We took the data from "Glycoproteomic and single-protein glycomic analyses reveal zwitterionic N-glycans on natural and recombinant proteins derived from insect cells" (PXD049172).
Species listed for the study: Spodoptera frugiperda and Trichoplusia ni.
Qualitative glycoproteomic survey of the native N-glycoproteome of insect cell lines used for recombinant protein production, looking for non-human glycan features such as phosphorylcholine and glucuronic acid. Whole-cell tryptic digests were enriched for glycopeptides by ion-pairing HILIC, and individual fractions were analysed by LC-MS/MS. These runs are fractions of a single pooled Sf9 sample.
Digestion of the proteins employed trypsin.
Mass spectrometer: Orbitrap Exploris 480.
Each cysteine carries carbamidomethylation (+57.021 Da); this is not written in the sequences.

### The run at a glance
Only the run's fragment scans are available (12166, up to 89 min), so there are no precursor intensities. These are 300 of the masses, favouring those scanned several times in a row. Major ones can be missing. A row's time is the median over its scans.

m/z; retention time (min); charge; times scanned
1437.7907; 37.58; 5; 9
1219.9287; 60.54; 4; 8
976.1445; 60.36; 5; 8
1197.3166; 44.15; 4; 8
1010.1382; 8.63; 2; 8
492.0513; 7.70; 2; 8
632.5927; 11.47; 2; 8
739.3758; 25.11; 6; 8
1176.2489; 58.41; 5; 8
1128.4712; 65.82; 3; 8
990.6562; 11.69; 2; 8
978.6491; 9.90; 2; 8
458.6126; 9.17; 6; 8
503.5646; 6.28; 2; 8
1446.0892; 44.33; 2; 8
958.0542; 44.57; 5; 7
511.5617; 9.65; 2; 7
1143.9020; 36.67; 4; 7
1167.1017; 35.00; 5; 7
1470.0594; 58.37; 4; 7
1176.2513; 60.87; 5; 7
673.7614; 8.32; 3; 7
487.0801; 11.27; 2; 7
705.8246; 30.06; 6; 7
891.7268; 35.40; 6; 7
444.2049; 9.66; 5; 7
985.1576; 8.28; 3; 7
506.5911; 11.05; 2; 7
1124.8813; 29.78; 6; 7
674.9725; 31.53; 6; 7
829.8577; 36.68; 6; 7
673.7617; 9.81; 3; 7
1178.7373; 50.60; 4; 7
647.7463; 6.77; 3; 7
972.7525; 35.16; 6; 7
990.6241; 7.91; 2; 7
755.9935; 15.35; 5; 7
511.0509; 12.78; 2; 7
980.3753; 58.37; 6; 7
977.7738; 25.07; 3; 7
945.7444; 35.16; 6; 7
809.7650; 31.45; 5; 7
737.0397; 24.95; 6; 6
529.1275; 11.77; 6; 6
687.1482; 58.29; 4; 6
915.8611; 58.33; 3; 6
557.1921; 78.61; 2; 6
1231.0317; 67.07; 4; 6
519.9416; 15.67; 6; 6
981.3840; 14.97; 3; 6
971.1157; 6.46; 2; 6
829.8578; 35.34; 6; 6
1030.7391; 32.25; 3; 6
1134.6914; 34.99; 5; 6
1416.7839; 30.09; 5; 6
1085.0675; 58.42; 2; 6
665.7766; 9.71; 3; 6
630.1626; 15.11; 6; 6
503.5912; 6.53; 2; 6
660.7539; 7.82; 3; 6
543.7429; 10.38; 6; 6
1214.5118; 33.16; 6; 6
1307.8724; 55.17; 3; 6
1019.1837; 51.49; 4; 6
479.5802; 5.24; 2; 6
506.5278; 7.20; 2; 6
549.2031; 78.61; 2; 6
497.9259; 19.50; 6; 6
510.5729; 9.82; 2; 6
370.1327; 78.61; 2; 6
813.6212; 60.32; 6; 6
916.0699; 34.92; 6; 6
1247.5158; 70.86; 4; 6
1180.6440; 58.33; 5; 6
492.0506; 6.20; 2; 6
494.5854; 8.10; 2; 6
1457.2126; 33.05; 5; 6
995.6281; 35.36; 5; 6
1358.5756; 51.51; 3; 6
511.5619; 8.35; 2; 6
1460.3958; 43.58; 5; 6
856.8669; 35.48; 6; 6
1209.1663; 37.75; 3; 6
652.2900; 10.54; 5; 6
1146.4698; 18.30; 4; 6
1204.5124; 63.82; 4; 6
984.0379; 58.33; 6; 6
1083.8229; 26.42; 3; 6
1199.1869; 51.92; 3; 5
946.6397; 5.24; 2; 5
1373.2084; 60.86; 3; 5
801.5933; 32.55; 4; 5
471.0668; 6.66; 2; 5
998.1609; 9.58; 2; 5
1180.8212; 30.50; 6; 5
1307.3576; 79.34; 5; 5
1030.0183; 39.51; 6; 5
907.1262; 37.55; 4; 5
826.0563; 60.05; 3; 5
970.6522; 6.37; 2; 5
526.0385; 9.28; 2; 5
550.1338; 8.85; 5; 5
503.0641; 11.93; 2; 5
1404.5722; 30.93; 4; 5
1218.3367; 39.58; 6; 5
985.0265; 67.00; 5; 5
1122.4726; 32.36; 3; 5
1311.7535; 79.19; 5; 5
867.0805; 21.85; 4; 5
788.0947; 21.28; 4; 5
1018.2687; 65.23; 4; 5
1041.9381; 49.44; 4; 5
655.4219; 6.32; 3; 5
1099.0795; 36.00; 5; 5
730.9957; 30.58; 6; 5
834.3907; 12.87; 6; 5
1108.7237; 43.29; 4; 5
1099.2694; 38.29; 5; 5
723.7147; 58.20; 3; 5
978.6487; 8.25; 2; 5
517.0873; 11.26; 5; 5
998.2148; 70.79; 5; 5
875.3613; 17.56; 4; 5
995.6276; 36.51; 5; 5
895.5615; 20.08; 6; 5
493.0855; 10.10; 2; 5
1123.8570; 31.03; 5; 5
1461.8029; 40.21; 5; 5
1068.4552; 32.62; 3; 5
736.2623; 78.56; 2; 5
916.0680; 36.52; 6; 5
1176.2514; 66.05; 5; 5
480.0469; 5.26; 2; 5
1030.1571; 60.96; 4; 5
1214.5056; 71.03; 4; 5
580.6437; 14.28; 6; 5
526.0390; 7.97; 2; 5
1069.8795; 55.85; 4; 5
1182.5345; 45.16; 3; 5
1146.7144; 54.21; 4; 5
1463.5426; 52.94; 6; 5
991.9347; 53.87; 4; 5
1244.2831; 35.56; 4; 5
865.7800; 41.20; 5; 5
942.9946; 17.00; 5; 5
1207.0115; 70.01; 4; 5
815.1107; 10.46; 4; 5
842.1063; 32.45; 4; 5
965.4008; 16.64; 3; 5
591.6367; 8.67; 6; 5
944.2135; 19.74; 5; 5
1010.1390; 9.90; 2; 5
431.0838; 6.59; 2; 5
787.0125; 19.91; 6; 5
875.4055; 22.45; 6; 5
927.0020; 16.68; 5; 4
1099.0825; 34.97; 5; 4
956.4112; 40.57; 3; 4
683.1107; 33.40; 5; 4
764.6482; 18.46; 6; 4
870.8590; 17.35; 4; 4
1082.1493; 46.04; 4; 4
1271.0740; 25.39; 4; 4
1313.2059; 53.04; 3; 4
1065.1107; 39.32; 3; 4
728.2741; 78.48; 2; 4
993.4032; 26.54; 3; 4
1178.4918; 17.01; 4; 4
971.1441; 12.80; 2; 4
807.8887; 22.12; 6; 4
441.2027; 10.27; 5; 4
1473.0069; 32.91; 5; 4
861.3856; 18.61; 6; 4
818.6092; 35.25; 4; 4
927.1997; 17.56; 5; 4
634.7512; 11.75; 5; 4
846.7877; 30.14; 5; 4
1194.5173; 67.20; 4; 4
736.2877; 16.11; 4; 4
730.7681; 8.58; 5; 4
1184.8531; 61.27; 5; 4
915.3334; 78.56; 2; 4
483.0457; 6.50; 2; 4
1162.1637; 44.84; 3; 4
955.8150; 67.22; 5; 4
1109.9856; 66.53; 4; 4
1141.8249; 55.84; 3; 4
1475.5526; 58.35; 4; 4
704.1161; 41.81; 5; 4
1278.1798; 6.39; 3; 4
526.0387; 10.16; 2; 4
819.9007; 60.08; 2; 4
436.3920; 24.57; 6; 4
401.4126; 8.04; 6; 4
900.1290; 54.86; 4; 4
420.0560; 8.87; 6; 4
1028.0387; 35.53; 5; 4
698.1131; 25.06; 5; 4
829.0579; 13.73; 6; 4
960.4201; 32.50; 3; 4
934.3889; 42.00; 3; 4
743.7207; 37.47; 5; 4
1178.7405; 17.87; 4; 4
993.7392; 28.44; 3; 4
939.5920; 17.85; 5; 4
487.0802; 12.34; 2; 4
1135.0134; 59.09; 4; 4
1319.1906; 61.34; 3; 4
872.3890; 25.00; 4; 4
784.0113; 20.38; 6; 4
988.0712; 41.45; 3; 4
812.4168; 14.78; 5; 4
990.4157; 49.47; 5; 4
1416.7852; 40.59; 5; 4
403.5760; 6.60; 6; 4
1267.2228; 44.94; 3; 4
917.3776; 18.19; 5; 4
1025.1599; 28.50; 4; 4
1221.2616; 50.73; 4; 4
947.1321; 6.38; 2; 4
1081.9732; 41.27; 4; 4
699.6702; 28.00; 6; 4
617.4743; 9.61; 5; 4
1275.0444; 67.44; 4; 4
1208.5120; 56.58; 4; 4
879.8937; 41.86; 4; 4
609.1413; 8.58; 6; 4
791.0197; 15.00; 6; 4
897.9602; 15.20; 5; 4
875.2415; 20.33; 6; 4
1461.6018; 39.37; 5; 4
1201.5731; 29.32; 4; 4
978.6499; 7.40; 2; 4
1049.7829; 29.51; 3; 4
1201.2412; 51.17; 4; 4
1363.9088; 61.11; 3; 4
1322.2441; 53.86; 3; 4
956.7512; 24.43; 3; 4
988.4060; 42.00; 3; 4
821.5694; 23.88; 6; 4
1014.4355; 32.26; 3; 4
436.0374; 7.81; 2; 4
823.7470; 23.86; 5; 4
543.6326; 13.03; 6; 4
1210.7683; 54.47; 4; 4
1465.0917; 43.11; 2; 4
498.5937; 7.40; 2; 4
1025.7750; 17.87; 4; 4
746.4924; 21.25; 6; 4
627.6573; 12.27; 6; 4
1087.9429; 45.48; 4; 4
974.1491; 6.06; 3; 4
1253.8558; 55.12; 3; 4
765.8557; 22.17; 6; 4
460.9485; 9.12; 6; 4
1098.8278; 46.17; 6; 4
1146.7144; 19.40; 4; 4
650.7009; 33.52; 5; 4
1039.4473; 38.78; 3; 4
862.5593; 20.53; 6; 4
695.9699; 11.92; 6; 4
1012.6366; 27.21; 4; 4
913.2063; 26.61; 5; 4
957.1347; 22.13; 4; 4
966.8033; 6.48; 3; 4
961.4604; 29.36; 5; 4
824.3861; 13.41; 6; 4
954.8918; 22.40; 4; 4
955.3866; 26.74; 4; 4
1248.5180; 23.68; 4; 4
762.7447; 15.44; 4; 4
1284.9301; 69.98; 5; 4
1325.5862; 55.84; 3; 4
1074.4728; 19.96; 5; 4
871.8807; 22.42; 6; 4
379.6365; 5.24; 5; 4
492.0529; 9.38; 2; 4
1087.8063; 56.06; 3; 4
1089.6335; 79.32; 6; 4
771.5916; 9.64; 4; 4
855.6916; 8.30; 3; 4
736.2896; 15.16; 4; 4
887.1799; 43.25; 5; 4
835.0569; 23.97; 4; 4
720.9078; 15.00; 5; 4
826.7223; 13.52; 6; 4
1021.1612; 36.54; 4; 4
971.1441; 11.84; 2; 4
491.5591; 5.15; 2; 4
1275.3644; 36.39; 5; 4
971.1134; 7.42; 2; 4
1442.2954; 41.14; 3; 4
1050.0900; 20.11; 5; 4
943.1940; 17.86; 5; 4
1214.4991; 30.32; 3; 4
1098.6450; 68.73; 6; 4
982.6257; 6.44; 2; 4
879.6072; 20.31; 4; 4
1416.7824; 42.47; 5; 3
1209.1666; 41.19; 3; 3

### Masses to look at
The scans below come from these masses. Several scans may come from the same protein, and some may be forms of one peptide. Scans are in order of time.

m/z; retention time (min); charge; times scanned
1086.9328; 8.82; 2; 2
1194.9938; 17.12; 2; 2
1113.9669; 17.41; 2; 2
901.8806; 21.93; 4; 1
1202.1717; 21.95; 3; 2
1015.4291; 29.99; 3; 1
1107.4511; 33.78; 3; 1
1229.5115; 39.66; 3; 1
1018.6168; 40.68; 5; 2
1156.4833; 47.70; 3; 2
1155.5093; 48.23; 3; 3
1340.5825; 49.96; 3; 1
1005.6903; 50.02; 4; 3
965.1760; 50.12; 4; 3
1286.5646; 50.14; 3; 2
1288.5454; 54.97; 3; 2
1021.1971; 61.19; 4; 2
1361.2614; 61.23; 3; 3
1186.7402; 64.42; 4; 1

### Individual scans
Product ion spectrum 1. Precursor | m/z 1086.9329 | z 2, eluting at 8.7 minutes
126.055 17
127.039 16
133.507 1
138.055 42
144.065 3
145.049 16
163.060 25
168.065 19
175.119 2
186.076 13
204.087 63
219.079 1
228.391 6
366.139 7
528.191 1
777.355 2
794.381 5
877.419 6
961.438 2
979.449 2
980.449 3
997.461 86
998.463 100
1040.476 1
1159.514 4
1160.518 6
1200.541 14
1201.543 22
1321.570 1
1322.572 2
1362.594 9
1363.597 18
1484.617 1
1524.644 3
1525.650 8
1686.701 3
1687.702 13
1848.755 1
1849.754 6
Possible peptides:
1) SMLN[Glycan:HexNAc2Hex6]SSR | 0.90
Peak labels: 175.12 -> y1, 219.08 -> b2, 138.06 -> HexNAc fragment, 144.07 -> HexNAc fragment, 168.07 -> HexNAc-2H2O, 186.08 -> HexNAc-H2O, 204.09 -> HexNAc, 366.14 -> HexHexNAc, 528.19 -> Hex2HexNAc, 794.38 -> Y0, 997.46 -> Y1, 1200.54 -> Y2, 1362.59 -> Y3, 1524.64 -> Y4, 1686.70 -> Y5, 998.46 -> Y1 13C

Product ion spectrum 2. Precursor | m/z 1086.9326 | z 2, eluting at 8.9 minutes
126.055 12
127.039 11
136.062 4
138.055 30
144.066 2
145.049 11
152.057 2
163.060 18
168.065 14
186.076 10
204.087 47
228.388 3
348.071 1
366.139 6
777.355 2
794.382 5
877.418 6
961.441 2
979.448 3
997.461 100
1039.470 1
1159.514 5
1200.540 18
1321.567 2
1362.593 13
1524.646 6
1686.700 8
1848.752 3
Possible peptides: not identified

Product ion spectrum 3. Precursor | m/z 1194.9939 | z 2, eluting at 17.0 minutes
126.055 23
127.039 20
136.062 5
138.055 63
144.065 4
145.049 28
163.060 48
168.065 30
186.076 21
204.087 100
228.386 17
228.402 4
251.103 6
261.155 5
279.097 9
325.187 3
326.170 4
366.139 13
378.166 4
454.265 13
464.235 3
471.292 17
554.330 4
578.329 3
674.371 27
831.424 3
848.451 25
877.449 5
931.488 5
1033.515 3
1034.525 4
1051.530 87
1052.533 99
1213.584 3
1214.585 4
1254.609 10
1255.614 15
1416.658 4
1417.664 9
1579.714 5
Possible peptides:
1) DYVPIN[Glycan:HexNAc2Hex7]K | 0.90
Peak labels: 261.16 -> y2, 471.29 -> y4, 279.10 -> b2, 378.17 -> b3, 454.27 -> y4-NH3, 251.10 -> a2, 138.06 -> HexNAc fragment, 144.07 -> HexNAc fragment, 168.07 -> HexNAc-2H2O, 186.08 -> HexNAc-H2O, 204.09 -> HexNAc, 366.14 -> HexHexNAc, 848.45 -> Y0, 1051.53 -> Y1, 1254.61 -> Y2, 1416.66 -> Y3, 325.19 -> internal PIN, 1052.53 -> Y1 13C, 1255.61 -> Y2 13C

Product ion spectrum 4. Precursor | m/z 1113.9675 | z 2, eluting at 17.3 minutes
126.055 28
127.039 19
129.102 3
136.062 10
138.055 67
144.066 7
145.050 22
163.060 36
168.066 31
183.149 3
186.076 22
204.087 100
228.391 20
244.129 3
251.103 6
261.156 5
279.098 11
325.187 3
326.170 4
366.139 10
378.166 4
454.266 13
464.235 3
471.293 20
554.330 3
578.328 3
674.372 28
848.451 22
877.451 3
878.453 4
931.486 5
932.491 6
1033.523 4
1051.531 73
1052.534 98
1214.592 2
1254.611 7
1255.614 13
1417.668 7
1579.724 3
Possible peptides:
1) DYVPIN[Glycan:HexNAc2Hex6]K | 0.90
Peak labels: 261.16 -> y2, 471.29 -> y4, 279.10 -> b2, 378.17 -> b3, 129.10 -> y1-H2O, 244.13 -> y2-NH3, 454.27 -> y4-NH3, 251.10 -> a2, 138.06 -> HexNAc fragment, 144.07 -> HexNAc fragment, 168.07 -> HexNAc-2H2O, 186.08 -> HexNAc-H2O, 204.09 -> HexNAc, 366.14 -> HexHexNAc, 848.45 -> Y0, 1051.53 -> Y1, 1254.61 -> Y2, 325.19 -> internal PIN

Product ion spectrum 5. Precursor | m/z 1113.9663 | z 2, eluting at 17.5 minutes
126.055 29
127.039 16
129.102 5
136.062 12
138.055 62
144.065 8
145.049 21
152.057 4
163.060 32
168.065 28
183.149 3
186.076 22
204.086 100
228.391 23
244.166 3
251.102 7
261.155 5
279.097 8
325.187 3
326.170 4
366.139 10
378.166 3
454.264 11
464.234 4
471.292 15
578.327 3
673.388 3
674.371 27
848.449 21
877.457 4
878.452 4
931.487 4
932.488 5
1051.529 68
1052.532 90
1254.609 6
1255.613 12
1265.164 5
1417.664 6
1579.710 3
Possible peptides:
1) DYVPIN[Glycan:HexNAc2Hex6]K | 0.90
Peak labels: 261.16 -> y2, 471.29 -> y4, 279.10 -> b2, 378.17 -> b3, 129.10 -> y1-H2O, 454.26 -> y4-NH3, 251.10 -> a2, 138.06 -> HexNAc fragment, 144.07 -> HexNAc fragment, 168.07 -> HexNAc-2H2O, 186.08 -> HexNAc-H2O, 204.09 -> HexNAc, 366.14 -> HexHexNAc, 848.45 -> Y0, 1051.53 -> Y1, 1254.61 -> Y2, 325.19 -> internal PIN

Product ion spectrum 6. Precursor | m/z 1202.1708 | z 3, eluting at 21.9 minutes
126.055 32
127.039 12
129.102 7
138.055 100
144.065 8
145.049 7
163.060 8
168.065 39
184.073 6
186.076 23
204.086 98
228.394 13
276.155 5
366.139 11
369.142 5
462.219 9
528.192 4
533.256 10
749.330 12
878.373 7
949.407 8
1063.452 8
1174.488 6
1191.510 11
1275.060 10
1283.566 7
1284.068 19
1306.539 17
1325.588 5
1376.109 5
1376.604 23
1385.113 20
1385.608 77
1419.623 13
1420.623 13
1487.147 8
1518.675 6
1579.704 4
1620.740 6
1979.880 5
Possible peptides:
1) ESENKTEETVIDQNAESEAGEEK with an N-glycan of about 1038 Da, composition not settled | 0.90
Peak labels: 276.16 -> y2, 462.22 -> y4, 533.26 -> y5, 749.33 -> y7, 878.37 -> y8, 949.41 -> y9, 1063.45 -> y10, 1191.51 -> y11, 1306.54 -> y12, 1419.62 -> y13, 129.10 -> y1-H2O, 1174.49 -> y11-NH3, 138.06 -> HexNAc fragment, 144.07 -> HexNAc fragment, 168.07 -> HexNAc-2H2O, 186.08 -> HexNAc-H2O, 204.09 -> HexNAc, 366.14 -> HexHexNAc, 528.19 -> Hex2HexNAc, 1283.57 -> Y0²⁺, 1385.11 -> Y1²⁺, 1284.07 -> Y0²⁺ 13C, 1420.62 -> y13 13C

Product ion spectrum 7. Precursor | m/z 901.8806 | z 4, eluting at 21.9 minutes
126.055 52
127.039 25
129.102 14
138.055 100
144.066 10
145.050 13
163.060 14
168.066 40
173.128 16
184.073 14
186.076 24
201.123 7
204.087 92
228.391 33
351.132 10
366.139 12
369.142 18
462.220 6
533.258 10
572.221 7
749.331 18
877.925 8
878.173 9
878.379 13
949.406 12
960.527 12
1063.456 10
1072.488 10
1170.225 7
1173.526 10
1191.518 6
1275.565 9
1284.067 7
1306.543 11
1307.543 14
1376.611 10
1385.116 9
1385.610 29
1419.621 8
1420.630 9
Possible peptides: none found

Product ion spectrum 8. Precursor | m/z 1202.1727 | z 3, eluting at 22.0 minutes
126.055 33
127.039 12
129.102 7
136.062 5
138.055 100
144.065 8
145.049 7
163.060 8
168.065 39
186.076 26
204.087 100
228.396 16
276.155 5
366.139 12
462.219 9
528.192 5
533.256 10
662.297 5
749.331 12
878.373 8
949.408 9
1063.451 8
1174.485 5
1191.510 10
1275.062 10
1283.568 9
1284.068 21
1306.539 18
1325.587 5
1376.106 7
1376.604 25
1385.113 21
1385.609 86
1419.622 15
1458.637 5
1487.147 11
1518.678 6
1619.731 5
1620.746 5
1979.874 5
Possible peptides:
1) ESENKTEETVIDQNAESEAGEEK with an N-glycan of about 1038 Da, composition not settled | 0.90
Peak labels: 276.16 -> y2, 462.22 -> y4, 533.26 -> y5, 662.30 -> y6, 749.33 -> y7, 878.37 -> y8, 949.41 -> y9, 1063.45 -> y10, 1191.51 -> y11, 1306.54 -> y12, 1419.62 -> y13, 1518.68 -> y14, 1619.73 -> y15, 129.10 -> y1-H2O, 1174.49 -> y11-NH3, 138.06 -> HexNAc fragment, 144.07 -> HexNAc fragment, 168.07 -> HexNAc-2H2O, 186.08 -> HexNAc-H2O, 204.09 -> HexNAc, 366.14 -> HexHexNAc, 528.19 -> Hex2HexNAc, 1283.57 -> Y0²⁺, 1385.11 -> Y1²⁺, 1284.07 -> Y0²⁺ 13C, 1620.75 -> y15 13C

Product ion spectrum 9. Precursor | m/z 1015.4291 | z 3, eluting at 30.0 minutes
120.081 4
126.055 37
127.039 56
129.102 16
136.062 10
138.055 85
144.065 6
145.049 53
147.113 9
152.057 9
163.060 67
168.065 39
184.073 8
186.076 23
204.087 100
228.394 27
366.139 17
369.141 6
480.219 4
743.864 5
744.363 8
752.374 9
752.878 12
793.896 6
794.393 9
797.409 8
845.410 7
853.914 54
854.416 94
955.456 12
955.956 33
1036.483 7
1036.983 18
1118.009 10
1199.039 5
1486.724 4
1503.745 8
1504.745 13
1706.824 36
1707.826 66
Possible peptides:
1) DVQHN[Glycan:HexNAc2Hex7]ISSSEFIK | 0.90
Peak labels: 147.11 -> y1, 797.41 -> y7, 480.22 -> b4, 794.39 -> b7, 129.10 -> y1-H2O, 138.06 -> HexNAc fragment, 144.07 -> HexNAc fragment, 168.07 -> HexNAc-2H2O, 186.08 -> HexNAc-H2O, 204.09 -> HexNAc, 366.14 -> HexHexNAc, 752.37 -> Y0²⁺, 853.91 -> Y1²⁺, 955.46 -> Y2²⁺, 1036.48 -> Y3²⁺, 1503.75 -> Y0, 1706.82 -> Y1, 120.08 -> imm(F), 752.88 -> Y0²⁺ 13C, 854.42 -> Y1²⁺ 13C, 1036.98 -> Y3²⁺ 13C, 1504.75 -> Y0 13C, 1707.83 -> Y1 13C

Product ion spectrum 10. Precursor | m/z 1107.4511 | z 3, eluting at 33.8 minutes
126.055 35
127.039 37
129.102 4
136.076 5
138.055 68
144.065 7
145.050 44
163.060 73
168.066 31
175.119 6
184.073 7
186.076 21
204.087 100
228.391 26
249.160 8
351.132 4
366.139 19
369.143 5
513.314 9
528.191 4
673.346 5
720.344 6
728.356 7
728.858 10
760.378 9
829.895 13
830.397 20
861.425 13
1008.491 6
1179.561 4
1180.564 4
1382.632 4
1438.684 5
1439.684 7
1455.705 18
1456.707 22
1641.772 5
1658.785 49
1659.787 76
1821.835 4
Possible peptides:
1) LYGN[Glycan:HexNAc2Hex9]FTSCPAAVR | 0.90
Peak labels: 175.12 -> y1, 513.31 -> y5, 673.35 -> y6, 760.38 -> y7, 861.43 -> y8, 1008.49 -> y9, 1179.56 -> y11, 249.16 -> a2, 138.06 -> HexNAc fragment, 144.07 -> HexNAc fragment, 168.07 -> HexNAc-2H2O, 186.08 -> HexNAc-H2O, 204.09 -> HexNAc, 366.14 -> HexHexNAc, 528.19 -> Hex2HexNAc, 728.36 -> Y0²⁺, 829.90 -> Y1²⁺, 1455.71 -> Y0, 1658.79 -> Y1, 136.08 -> imm(Y), 728.86 -> Y0²⁺ 13C, 830.40 -> Y1²⁺ 13C, 1180.56 -> y11 13C, 1456.71 -> Y0 13C, 1659.79 -> Y1 13C

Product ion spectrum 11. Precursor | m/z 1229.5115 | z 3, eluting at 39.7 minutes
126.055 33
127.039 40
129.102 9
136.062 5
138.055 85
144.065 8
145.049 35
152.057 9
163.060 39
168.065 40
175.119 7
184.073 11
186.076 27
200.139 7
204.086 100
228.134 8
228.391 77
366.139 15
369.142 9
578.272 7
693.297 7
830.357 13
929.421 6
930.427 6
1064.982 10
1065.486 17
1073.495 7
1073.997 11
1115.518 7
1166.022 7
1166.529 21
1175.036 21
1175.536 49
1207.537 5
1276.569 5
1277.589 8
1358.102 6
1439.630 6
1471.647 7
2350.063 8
Possible peptides: no reliable match

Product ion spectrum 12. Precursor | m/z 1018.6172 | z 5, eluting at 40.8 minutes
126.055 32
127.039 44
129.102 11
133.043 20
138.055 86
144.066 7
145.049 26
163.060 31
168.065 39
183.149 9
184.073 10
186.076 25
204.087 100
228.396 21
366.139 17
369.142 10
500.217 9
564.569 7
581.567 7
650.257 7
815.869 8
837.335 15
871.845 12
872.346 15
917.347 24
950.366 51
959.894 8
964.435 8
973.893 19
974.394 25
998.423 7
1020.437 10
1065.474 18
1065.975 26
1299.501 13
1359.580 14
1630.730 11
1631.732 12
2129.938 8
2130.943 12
Possible peptides: no peptide assigned

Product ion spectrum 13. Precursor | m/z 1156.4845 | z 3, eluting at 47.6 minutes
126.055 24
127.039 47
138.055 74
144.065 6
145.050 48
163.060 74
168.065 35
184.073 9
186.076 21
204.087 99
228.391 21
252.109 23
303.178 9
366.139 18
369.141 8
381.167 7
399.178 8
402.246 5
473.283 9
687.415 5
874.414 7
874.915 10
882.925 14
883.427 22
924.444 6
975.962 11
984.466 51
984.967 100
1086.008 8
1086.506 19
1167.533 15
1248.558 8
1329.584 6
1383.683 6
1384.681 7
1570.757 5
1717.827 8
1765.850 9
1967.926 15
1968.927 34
Possible peptides:
1) HNFWSYN[Glycan:HexNAc2Hex8]ETLAVAGR | 0.90
Peak labels: 303.18 -> y3, 402.25 -> y4, 473.28 -> y5, 687.42 -> y7, 252.11 -> b2, 399.18 -> b3, 381.17 -> b3-H2O, 138.06 -> HexNAc fragment, 144.07 -> HexNAc fragment, 168.07 -> HexNAc-2H2O, 186.08 -> HexNAc-H2O, 204.09 -> HexNAc, 366.14 -> HexHexNAc, 882.93 -> Y0²⁺, 984.47 -> Y1²⁺, 1086.01 -> Y2²⁺, 1967.93 -> Y1, 883.43 -> Y0²⁺ 13C, 984.97 -> Y1²⁺ 13C, 1086.51 -> Y2²⁺ 13C

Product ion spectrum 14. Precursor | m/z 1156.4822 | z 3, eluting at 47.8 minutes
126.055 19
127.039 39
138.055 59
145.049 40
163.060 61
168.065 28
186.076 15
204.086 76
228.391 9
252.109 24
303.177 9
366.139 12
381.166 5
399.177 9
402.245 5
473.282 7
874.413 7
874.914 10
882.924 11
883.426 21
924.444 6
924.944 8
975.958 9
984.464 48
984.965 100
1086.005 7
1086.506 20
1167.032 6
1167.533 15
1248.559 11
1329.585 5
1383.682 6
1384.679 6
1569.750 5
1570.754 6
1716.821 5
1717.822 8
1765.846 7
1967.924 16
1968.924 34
Possible peptides:
1) HNFWSYN[Glycan:HexNAc2Hex8]ETLAVAGR | 0.90
Peak labels: 303.18 -> y3, 402.25 -> y4, 473.28 -> y5, 252.11 -> b2, 399.18 -> b3, 381.17 -> b3-H2O, 138.06 -> HexNAc fragment, 168.07 -> HexNAc-2H2O, 186.08 -> HexNAc-H2O, 204.09 -> HexNAc, 366.14 -> HexHexNAc, 882.92 -> Y0²⁺, 984.46 -> Y1²⁺, 1086.01 -> Y2²⁺, 1167.03 -> Y3²⁺, 1967.92 -> Y1, 883.43 -> Y0²⁺ 13C, 984.97 -> Y1²⁺ 13C, 1167.53 -> Y3²⁺ 13C, 1968.92 -> Y1 13C

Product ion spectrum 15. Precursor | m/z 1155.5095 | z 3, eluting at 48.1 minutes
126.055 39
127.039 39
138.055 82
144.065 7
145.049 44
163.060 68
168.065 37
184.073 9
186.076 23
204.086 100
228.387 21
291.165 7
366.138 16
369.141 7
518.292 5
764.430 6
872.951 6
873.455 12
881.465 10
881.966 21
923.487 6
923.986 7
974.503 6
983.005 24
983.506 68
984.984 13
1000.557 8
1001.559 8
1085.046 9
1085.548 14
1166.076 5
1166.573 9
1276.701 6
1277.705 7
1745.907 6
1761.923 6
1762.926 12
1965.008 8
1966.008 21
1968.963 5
Possible peptides:
1) NN[Glycan:HexNAc2Hex8]GSIYLHVFVVQSGK | 0.90
Peak labels: 291.17 -> y3, 518.29 -> y5, 764.43 -> y7, 1000.56 -> y9, 1276.70 -> y11, 138.06 -> HexNAc fragment, 144.07 -> HexNAc fragment, 168.07 -> HexNAc-2H2O, 186.08 -> HexNAc-H2O, 204.09 -> HexNAc, 366.14 -> HexHexNAc, 881.47 -> Y0²⁺, 983.01 -> Y1²⁺, 1761.92 -> Y0, 1965.01 -> Y1, 881.97 -> Y0²⁺ 13C, 1001.56 -> y9 13C, 1277.71 -> y11 13C, 1762.93 -> Y0 13C

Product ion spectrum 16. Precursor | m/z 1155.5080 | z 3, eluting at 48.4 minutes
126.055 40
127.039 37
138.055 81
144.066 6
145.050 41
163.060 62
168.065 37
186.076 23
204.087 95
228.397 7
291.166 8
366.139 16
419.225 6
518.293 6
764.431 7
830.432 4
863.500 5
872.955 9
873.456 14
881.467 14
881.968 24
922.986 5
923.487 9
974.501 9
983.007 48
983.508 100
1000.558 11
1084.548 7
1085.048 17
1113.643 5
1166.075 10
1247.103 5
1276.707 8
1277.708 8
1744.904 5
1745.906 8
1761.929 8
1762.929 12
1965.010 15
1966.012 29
Possible peptides:
1) NN[Glycan:HexNAc2Hex8]GSIYLHVFVVQSGK | 0.90
Peak labels: 291.17 -> y3, 419.23 -> y4, 518.29 -> y5, 764.43 -> y7, 863.50 -> y8, 1000.56 -> y9, 1113.64 -> y10, 1276.71 -> y11, 138.06 -> HexNAc fragment, 144.07 -> HexNAc fragment, 168.07 -> HexNAc-2H2O, 186.08 -> HexNAc-H2O, 204.09 -> HexNAc, 366.14 -> HexHexNAc, 881.47 -> Y0²⁺, 983.01 -> Y1²⁺, 1084.55 -> Y2²⁺, 1761.93 -> Y0, 1965.01 -> Y1, 881.97 -> Y0²⁺ 13C, 983.51 -> Y1²⁺ 13C, 1085.05 -> Y2²⁺ 13C, 1277.71 -> y11 13C, 1762.93 -> Y0 13C, 1966.01 -> Y1 13C

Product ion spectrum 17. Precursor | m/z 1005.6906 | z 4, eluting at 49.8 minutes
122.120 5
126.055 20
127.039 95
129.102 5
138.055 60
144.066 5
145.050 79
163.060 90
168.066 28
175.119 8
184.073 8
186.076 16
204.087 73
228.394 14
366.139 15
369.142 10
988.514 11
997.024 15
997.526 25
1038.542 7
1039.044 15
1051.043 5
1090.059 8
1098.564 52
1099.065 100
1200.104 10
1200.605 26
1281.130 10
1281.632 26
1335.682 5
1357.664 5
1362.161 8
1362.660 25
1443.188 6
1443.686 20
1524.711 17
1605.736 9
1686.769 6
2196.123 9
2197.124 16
Possible peptides: unknown

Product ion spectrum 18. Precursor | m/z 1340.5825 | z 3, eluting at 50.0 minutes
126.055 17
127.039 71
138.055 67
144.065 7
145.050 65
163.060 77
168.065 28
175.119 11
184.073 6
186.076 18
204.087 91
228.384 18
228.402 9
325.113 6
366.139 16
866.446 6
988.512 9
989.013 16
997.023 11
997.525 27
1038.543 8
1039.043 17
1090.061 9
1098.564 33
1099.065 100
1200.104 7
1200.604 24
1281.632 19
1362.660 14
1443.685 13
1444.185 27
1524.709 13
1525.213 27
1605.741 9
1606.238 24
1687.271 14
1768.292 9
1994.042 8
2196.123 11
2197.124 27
Possible peptides: no confident match

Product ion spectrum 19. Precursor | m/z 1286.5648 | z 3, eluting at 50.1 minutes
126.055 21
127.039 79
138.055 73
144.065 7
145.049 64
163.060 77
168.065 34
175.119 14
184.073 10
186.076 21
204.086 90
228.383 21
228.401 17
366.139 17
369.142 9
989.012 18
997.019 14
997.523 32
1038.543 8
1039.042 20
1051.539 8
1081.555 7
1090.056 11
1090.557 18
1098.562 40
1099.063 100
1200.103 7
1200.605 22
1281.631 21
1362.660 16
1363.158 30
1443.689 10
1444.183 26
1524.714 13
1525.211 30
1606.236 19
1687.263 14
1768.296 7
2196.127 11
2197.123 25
Possible peptides: unidentified

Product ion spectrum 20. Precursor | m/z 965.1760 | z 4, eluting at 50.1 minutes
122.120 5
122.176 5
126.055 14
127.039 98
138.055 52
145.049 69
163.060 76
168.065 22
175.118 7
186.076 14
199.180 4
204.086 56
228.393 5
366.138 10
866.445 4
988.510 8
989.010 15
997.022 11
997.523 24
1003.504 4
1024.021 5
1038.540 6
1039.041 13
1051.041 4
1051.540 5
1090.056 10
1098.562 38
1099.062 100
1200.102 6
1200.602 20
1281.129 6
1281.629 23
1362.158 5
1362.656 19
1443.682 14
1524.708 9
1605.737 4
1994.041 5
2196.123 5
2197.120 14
Possible peptides:
1) LLQFNLFN[Glycan:HexNAc2Hex9]HTQNYGKR | 0.90
Peak labels: 175.12 -> y1, 866.45 -> y7, 1003.50 -> y8, 199.18 -> a2, 138.06 -> HexNAc fragment, 168.07 -> HexNAc-2H2O, 186.08 -> HexNAc-H2O, 204.09 -> HexNAc, 366.14 -> HexHexNAc, 997.02 -> Y0²⁺, 1098.56 -> Y1²⁺, 1200.10 -> Y2²⁺, 1281.13 -> Y3²⁺, 1362.16 -> Y4²⁺, 2196.12 -> Y1, 997.52 -> Y0²⁺ 13C

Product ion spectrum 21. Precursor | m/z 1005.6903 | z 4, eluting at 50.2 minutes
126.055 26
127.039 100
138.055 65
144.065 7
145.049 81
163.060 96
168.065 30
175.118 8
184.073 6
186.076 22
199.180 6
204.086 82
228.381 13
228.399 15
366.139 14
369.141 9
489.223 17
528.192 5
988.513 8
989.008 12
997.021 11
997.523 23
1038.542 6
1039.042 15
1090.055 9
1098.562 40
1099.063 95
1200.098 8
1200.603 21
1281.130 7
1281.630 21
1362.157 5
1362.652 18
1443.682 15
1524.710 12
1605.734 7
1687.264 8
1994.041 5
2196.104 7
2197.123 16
Possible peptides: no confident match

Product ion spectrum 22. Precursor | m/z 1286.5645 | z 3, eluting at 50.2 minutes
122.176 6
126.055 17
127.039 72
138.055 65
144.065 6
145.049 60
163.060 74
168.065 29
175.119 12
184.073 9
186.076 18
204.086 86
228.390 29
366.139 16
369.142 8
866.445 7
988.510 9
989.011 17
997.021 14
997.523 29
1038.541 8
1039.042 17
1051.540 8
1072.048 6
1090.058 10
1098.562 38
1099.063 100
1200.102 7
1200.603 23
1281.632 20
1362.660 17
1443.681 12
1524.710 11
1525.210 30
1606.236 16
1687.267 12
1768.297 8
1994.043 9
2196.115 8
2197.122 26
Possible peptides: unknown

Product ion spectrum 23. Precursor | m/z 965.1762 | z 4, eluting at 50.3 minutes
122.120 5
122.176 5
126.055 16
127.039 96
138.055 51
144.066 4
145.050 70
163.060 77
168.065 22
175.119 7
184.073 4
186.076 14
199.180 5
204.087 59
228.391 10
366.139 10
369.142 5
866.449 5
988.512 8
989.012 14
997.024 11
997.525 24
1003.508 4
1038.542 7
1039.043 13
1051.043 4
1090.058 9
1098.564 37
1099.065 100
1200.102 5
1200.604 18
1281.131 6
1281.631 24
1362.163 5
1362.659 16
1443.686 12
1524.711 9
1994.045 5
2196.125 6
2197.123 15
Possible peptides:
1) LLQFNLFN[Glycan:HexNAc2Hex9]HTQNYGKR | 0.90
Peak labels: 175.12 -> y1, 866.45 -> y7, 1003.51 -> y8, 199.18 -> a2, 138.06 -> HexNAc fragment, 144.07 -> HexNAc fragment, 168.07 -> HexNAc-2H2O, 186.08 -> HexNAc-H2O, 204.09 -> HexNAc, 366.14 -> HexHexNAc, 997.02 -> Y0²⁺, 1098.56 -> Y1²⁺, 1200.10 -> Y2²⁺, 1281.13 -> Y3²⁺, 1362.16 -> Y4²⁺, 2196.13 -> Y1, 997.53 -> Y0²⁺ 13C

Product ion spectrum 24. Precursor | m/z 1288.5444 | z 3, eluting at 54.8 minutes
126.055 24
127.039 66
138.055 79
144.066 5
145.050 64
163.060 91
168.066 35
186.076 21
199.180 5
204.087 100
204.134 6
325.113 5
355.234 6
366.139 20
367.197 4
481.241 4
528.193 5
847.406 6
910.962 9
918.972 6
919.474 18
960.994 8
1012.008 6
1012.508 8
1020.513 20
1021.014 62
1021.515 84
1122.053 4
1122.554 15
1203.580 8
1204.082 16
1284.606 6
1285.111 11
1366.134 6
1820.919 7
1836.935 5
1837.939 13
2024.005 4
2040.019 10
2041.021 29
Possible peptides:
1) LLQFNLFN[Glycan:HexNAc2Hex10]HTQNYGK | 0.90
Peak labels: 204.13 -> y2, 367.20 -> y3, 481.24 -> y4, 847.41 -> y7, 355.23 -> b3, 1203.58 -> y10-H2O, 199.18 -> a2, 138.06 -> HexNAc fragment, 144.07 -> HexNAc fragment, 168.07 -> HexNAc-2H2O, 186.08 -> HexNAc-H2O, 204.09 -> HexNAc, 366.14 -> HexHexNAc, 528.19 -> Hex2HexNAc, 918.97 -> Y0²⁺, 1020.51 -> Y1²⁺, 1122.05 -> Y2²⁺, 1836.94 -> Y0, 2040.02 -> Y1

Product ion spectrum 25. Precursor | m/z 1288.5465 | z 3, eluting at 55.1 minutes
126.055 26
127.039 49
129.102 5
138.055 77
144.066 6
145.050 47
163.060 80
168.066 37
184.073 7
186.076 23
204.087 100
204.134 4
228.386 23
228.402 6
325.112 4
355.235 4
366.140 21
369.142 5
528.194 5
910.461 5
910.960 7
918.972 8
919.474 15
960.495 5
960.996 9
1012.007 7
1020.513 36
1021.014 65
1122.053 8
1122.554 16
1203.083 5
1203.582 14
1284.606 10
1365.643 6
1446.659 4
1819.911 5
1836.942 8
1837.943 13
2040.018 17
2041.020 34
Possible peptides: no confident match

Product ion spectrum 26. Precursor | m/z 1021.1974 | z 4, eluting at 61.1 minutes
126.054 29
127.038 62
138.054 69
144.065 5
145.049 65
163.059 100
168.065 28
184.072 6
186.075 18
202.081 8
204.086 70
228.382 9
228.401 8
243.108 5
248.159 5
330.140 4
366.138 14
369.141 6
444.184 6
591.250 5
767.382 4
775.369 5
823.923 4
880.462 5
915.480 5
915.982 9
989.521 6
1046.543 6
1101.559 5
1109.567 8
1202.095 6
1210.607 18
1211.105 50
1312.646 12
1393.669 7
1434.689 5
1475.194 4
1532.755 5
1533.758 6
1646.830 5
Possible peptides: not identified

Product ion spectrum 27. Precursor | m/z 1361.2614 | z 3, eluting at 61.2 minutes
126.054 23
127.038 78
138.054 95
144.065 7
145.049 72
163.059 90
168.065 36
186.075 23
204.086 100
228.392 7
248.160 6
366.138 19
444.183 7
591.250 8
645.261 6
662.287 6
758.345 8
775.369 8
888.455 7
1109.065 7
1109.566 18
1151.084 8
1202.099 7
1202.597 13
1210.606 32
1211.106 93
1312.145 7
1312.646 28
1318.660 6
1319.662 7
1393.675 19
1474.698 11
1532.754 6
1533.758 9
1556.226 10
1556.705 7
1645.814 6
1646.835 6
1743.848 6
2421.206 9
Possible peptides:
1) SNQNFALIVDGHFAEVN[Glycan:HexNAc2Hex9]ITK | 0.90
Peak labels: 248.16 -> y2, 444.18 -> b4, 591.25 -> b5, 662.29 -> b6, 775.37 -> b7, 888.46 -> b8, 1312.65 -> y12-NH3, 645.26 -> b6-NH3, 758.35 -> b7-NH3, 138.05 -> HexNAc fragment, 144.07 -> HexNAc fragment, 168.07 -> HexNAc-2H2O, 186.08 -> HexNAc-H2O, 204.09 -> HexNAc, 366.14 -> HexHexNAc, 1109.07 -> Y0²⁺, 1210.61 -> Y1²⁺, 1312.15 -> Y2²⁺, 1109.57 -> Y0²⁺ 13C

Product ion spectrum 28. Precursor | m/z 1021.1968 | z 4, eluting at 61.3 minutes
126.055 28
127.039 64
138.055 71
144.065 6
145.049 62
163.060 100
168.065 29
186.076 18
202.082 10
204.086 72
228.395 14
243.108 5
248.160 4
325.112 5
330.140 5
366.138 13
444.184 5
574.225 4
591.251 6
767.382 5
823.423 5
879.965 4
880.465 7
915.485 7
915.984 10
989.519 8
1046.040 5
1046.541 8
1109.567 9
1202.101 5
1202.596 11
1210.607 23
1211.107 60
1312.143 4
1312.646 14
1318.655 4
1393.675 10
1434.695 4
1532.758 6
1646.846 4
Possible peptides:
1) SNQNFALIVDGHFAEVN[Glycan:HexNAc2Hex9]ITK | 0.90
Peak labels: 248.16 -> y2, 202.08 -> b2, 330.14 -> b3, 444.18 -> b4, 591.25 -> b5, 1312.65 -> y12-NH3, 574.23 -> b5-NH3, 138.06 -> HexNAc fragment, 144.07 -> HexNAc fragment, 168.07 -> HexNAc-2H2O, 186.08 -> HexNAc-H2O, 204.09 -> HexNAc, 366.14 -> HexHexNAc, 1210.61 -> Y1²⁺, 1312.14 -> Y2²⁺, 1211.11 -> Y1²⁺ 13C

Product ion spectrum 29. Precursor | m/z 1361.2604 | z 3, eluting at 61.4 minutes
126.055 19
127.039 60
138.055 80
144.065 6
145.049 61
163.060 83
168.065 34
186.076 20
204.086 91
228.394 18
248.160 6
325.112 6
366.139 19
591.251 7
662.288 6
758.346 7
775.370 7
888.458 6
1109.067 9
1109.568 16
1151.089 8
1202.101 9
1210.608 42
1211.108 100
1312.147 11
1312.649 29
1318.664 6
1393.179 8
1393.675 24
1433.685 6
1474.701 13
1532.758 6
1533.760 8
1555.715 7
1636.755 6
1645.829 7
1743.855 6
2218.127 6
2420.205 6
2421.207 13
Possible peptides:
1) SNQNFALIVDGHFAEVN[Glycan:HexNAc2Hex9]ITK | 0.90
Peak labels: 248.16 -> y2, 591.25 -> b5, 662.29 -> b6, 775.37 -> b7, 888.46 -> b8, 1312.65 -> y12-NH3, 758.35 -> b7-NH3, 138.06 -> HexNAc fragment, 144.07 -> HexNAc fragment, 168.07 -> HexNAc-2H2O, 186.08 -> HexNAc-H2O, 204.09 -> HexNAc, 366.14 -> HexHexNAc, 1109.07 -> Y0²⁺, 1210.61 -> Y1²⁺, 1312.15 -> Y2²⁺, 1393.18 -> Y3²⁺, 2420.21 -> Y1, 1109.57 -> Y0²⁺ 13C, 1211.11 -> Y1²⁺ 13C, 1393.68 -> Y3²⁺ 13C, 2421.21 -> Y1 13C

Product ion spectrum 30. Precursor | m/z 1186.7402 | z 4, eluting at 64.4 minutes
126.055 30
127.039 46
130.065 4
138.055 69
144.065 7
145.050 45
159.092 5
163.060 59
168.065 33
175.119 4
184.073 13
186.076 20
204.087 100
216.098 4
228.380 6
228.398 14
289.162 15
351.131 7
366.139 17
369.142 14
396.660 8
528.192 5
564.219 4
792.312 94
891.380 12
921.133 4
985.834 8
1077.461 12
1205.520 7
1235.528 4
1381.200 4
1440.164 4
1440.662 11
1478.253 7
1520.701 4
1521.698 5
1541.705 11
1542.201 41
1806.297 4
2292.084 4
Possible peptides:
1) TNEGFLEYYN[Glycan:HexNAc2Hex9]KTTLQWVPMCDNR | 0.90
Peak labels: 175.12 -> y1, 289.16 -> y2, 564.22 -> y4, 792.31 -> y6, 396.66 -> y6²⁺, 891.38 -> y7, 1077.46 -> y8, 1205.52 -> y9, 1520.70 -> y12, 216.10 -> b2, 138.06 -> HexNAc fragment, 144.07 -> HexNAc fragment, 168.07 -> HexNAc-2H2O, 186.08 -> HexNAc-H2O, 204.09 -> HexNAc, 366.14 -> HexHexNAc, 528.19 -> Hex2HexNAc, 1440.16 -> Y0²⁺, 1541.71 -> Y1²⁺, 159.09 -> imm(W), 1440.66 -> Y0²⁺ 13C, 1521.70 -> y12 13C

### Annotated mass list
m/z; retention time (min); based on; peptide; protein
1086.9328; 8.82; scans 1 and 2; SMLN[Glycan:HexNAc2Hex6]SSR; Hypoxia up-regulated protein 1 (A0A9R0DNN6)
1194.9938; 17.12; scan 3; DYVPIN[Glycan:HexNAc2Hex7]K; SFRICE_027297 (A0A2H1VG74)
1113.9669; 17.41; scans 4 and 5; DYVPIN[Glycan:HexNAc2Hex6]K; SFRICE_027297 (A0A2H1VG74)
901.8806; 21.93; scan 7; unknown; -
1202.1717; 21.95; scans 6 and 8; ESENKTEETVIDQNAESEAGEEK carrying about 1038 Da of N-glycan of unsettled composition; Hypoxia up-regulated protein 1 (A0A9R0DNN6)
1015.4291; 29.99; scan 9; DVQHN[Glycan:HexNAc2Hex7]ISSSEFIK; Protein bark beetle isoform X1 (A0A9R0EH76)
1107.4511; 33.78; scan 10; LYGN[Glycan:HexNAc2Hex9]FTSCPAAVR; Protein bark beetle isoform X1 (A0A9R0EH76)
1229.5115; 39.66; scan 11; unknown; -
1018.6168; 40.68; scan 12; unknown; -
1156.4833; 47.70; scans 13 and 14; HNFWSYN[Glycan:HexNAc2Hex8]ETLAVAGR; Protein bark beetle isoform X1 (A0A9R0EH76)
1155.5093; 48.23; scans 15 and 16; NN[Glycan:HexNAc2Hex8]GSIYLHVFVVQSGK; SFRICE_027297 (A0A2H1VG74)
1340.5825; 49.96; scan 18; unknown; -
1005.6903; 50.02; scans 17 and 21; unknown; -
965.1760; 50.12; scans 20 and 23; LLQFNLFN[Glycan:HexNAc2Hex9]HTQNYGKR; Protein bark beetle isoform X1 (A0A9R0EH76)
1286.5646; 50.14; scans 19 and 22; unknown; -
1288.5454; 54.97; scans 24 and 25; LLQFNLFN[Glycan:HexNAc2Hex10]HTQNYGK; Protein bark beetle isoform X1 (A0A9R0EH76)
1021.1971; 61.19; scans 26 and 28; SNQNFALIVDGHFAEVN[Glycan:HexNAc2Hex9]ITK; Protein bark beetle isoform X1 (A0A9R0EH76)
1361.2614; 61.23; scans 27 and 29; SNQNFALIVDGHFAEVN[Glycan:HexNAc2Hex9]ITK; Protein bark beetle isoform X1 (A0A9R0EH76)
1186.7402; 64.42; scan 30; TNEGFLEYYN[Glycan:HexNAc2Hex9]KTTLQWVPMCDNR; Protein bark beetle isoform X1 (A0A9R0EH76)

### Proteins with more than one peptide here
- Scans 1, 6 and 8: 2 peptides of Hypoxia up-regulated protein 1 (LOC126910758, A0A9R0DNN6). These scans cover residues 763-769 and 861-883 of its 923 residues.
- Scans 3, 4, 5, 15 and 16: 2 peptides of SFRICE_027297 (SFRICE_027297, A0A2H1VG74). These scans cover residues 244-259 and 373-379 of its 713 residues.
- Scans 9, 10, 13, 14, 20, 23, 24, 27, 28, 29 and 30: 7 peptides of Protein bark beetle isoform X1 (LOC118265475, A0A9R0EH76). These scans cover residues 1540-1559, 1868-1890, 2163-2178, 2249-2261, 2293-2305 and 2501-2515 of its 3035 residues.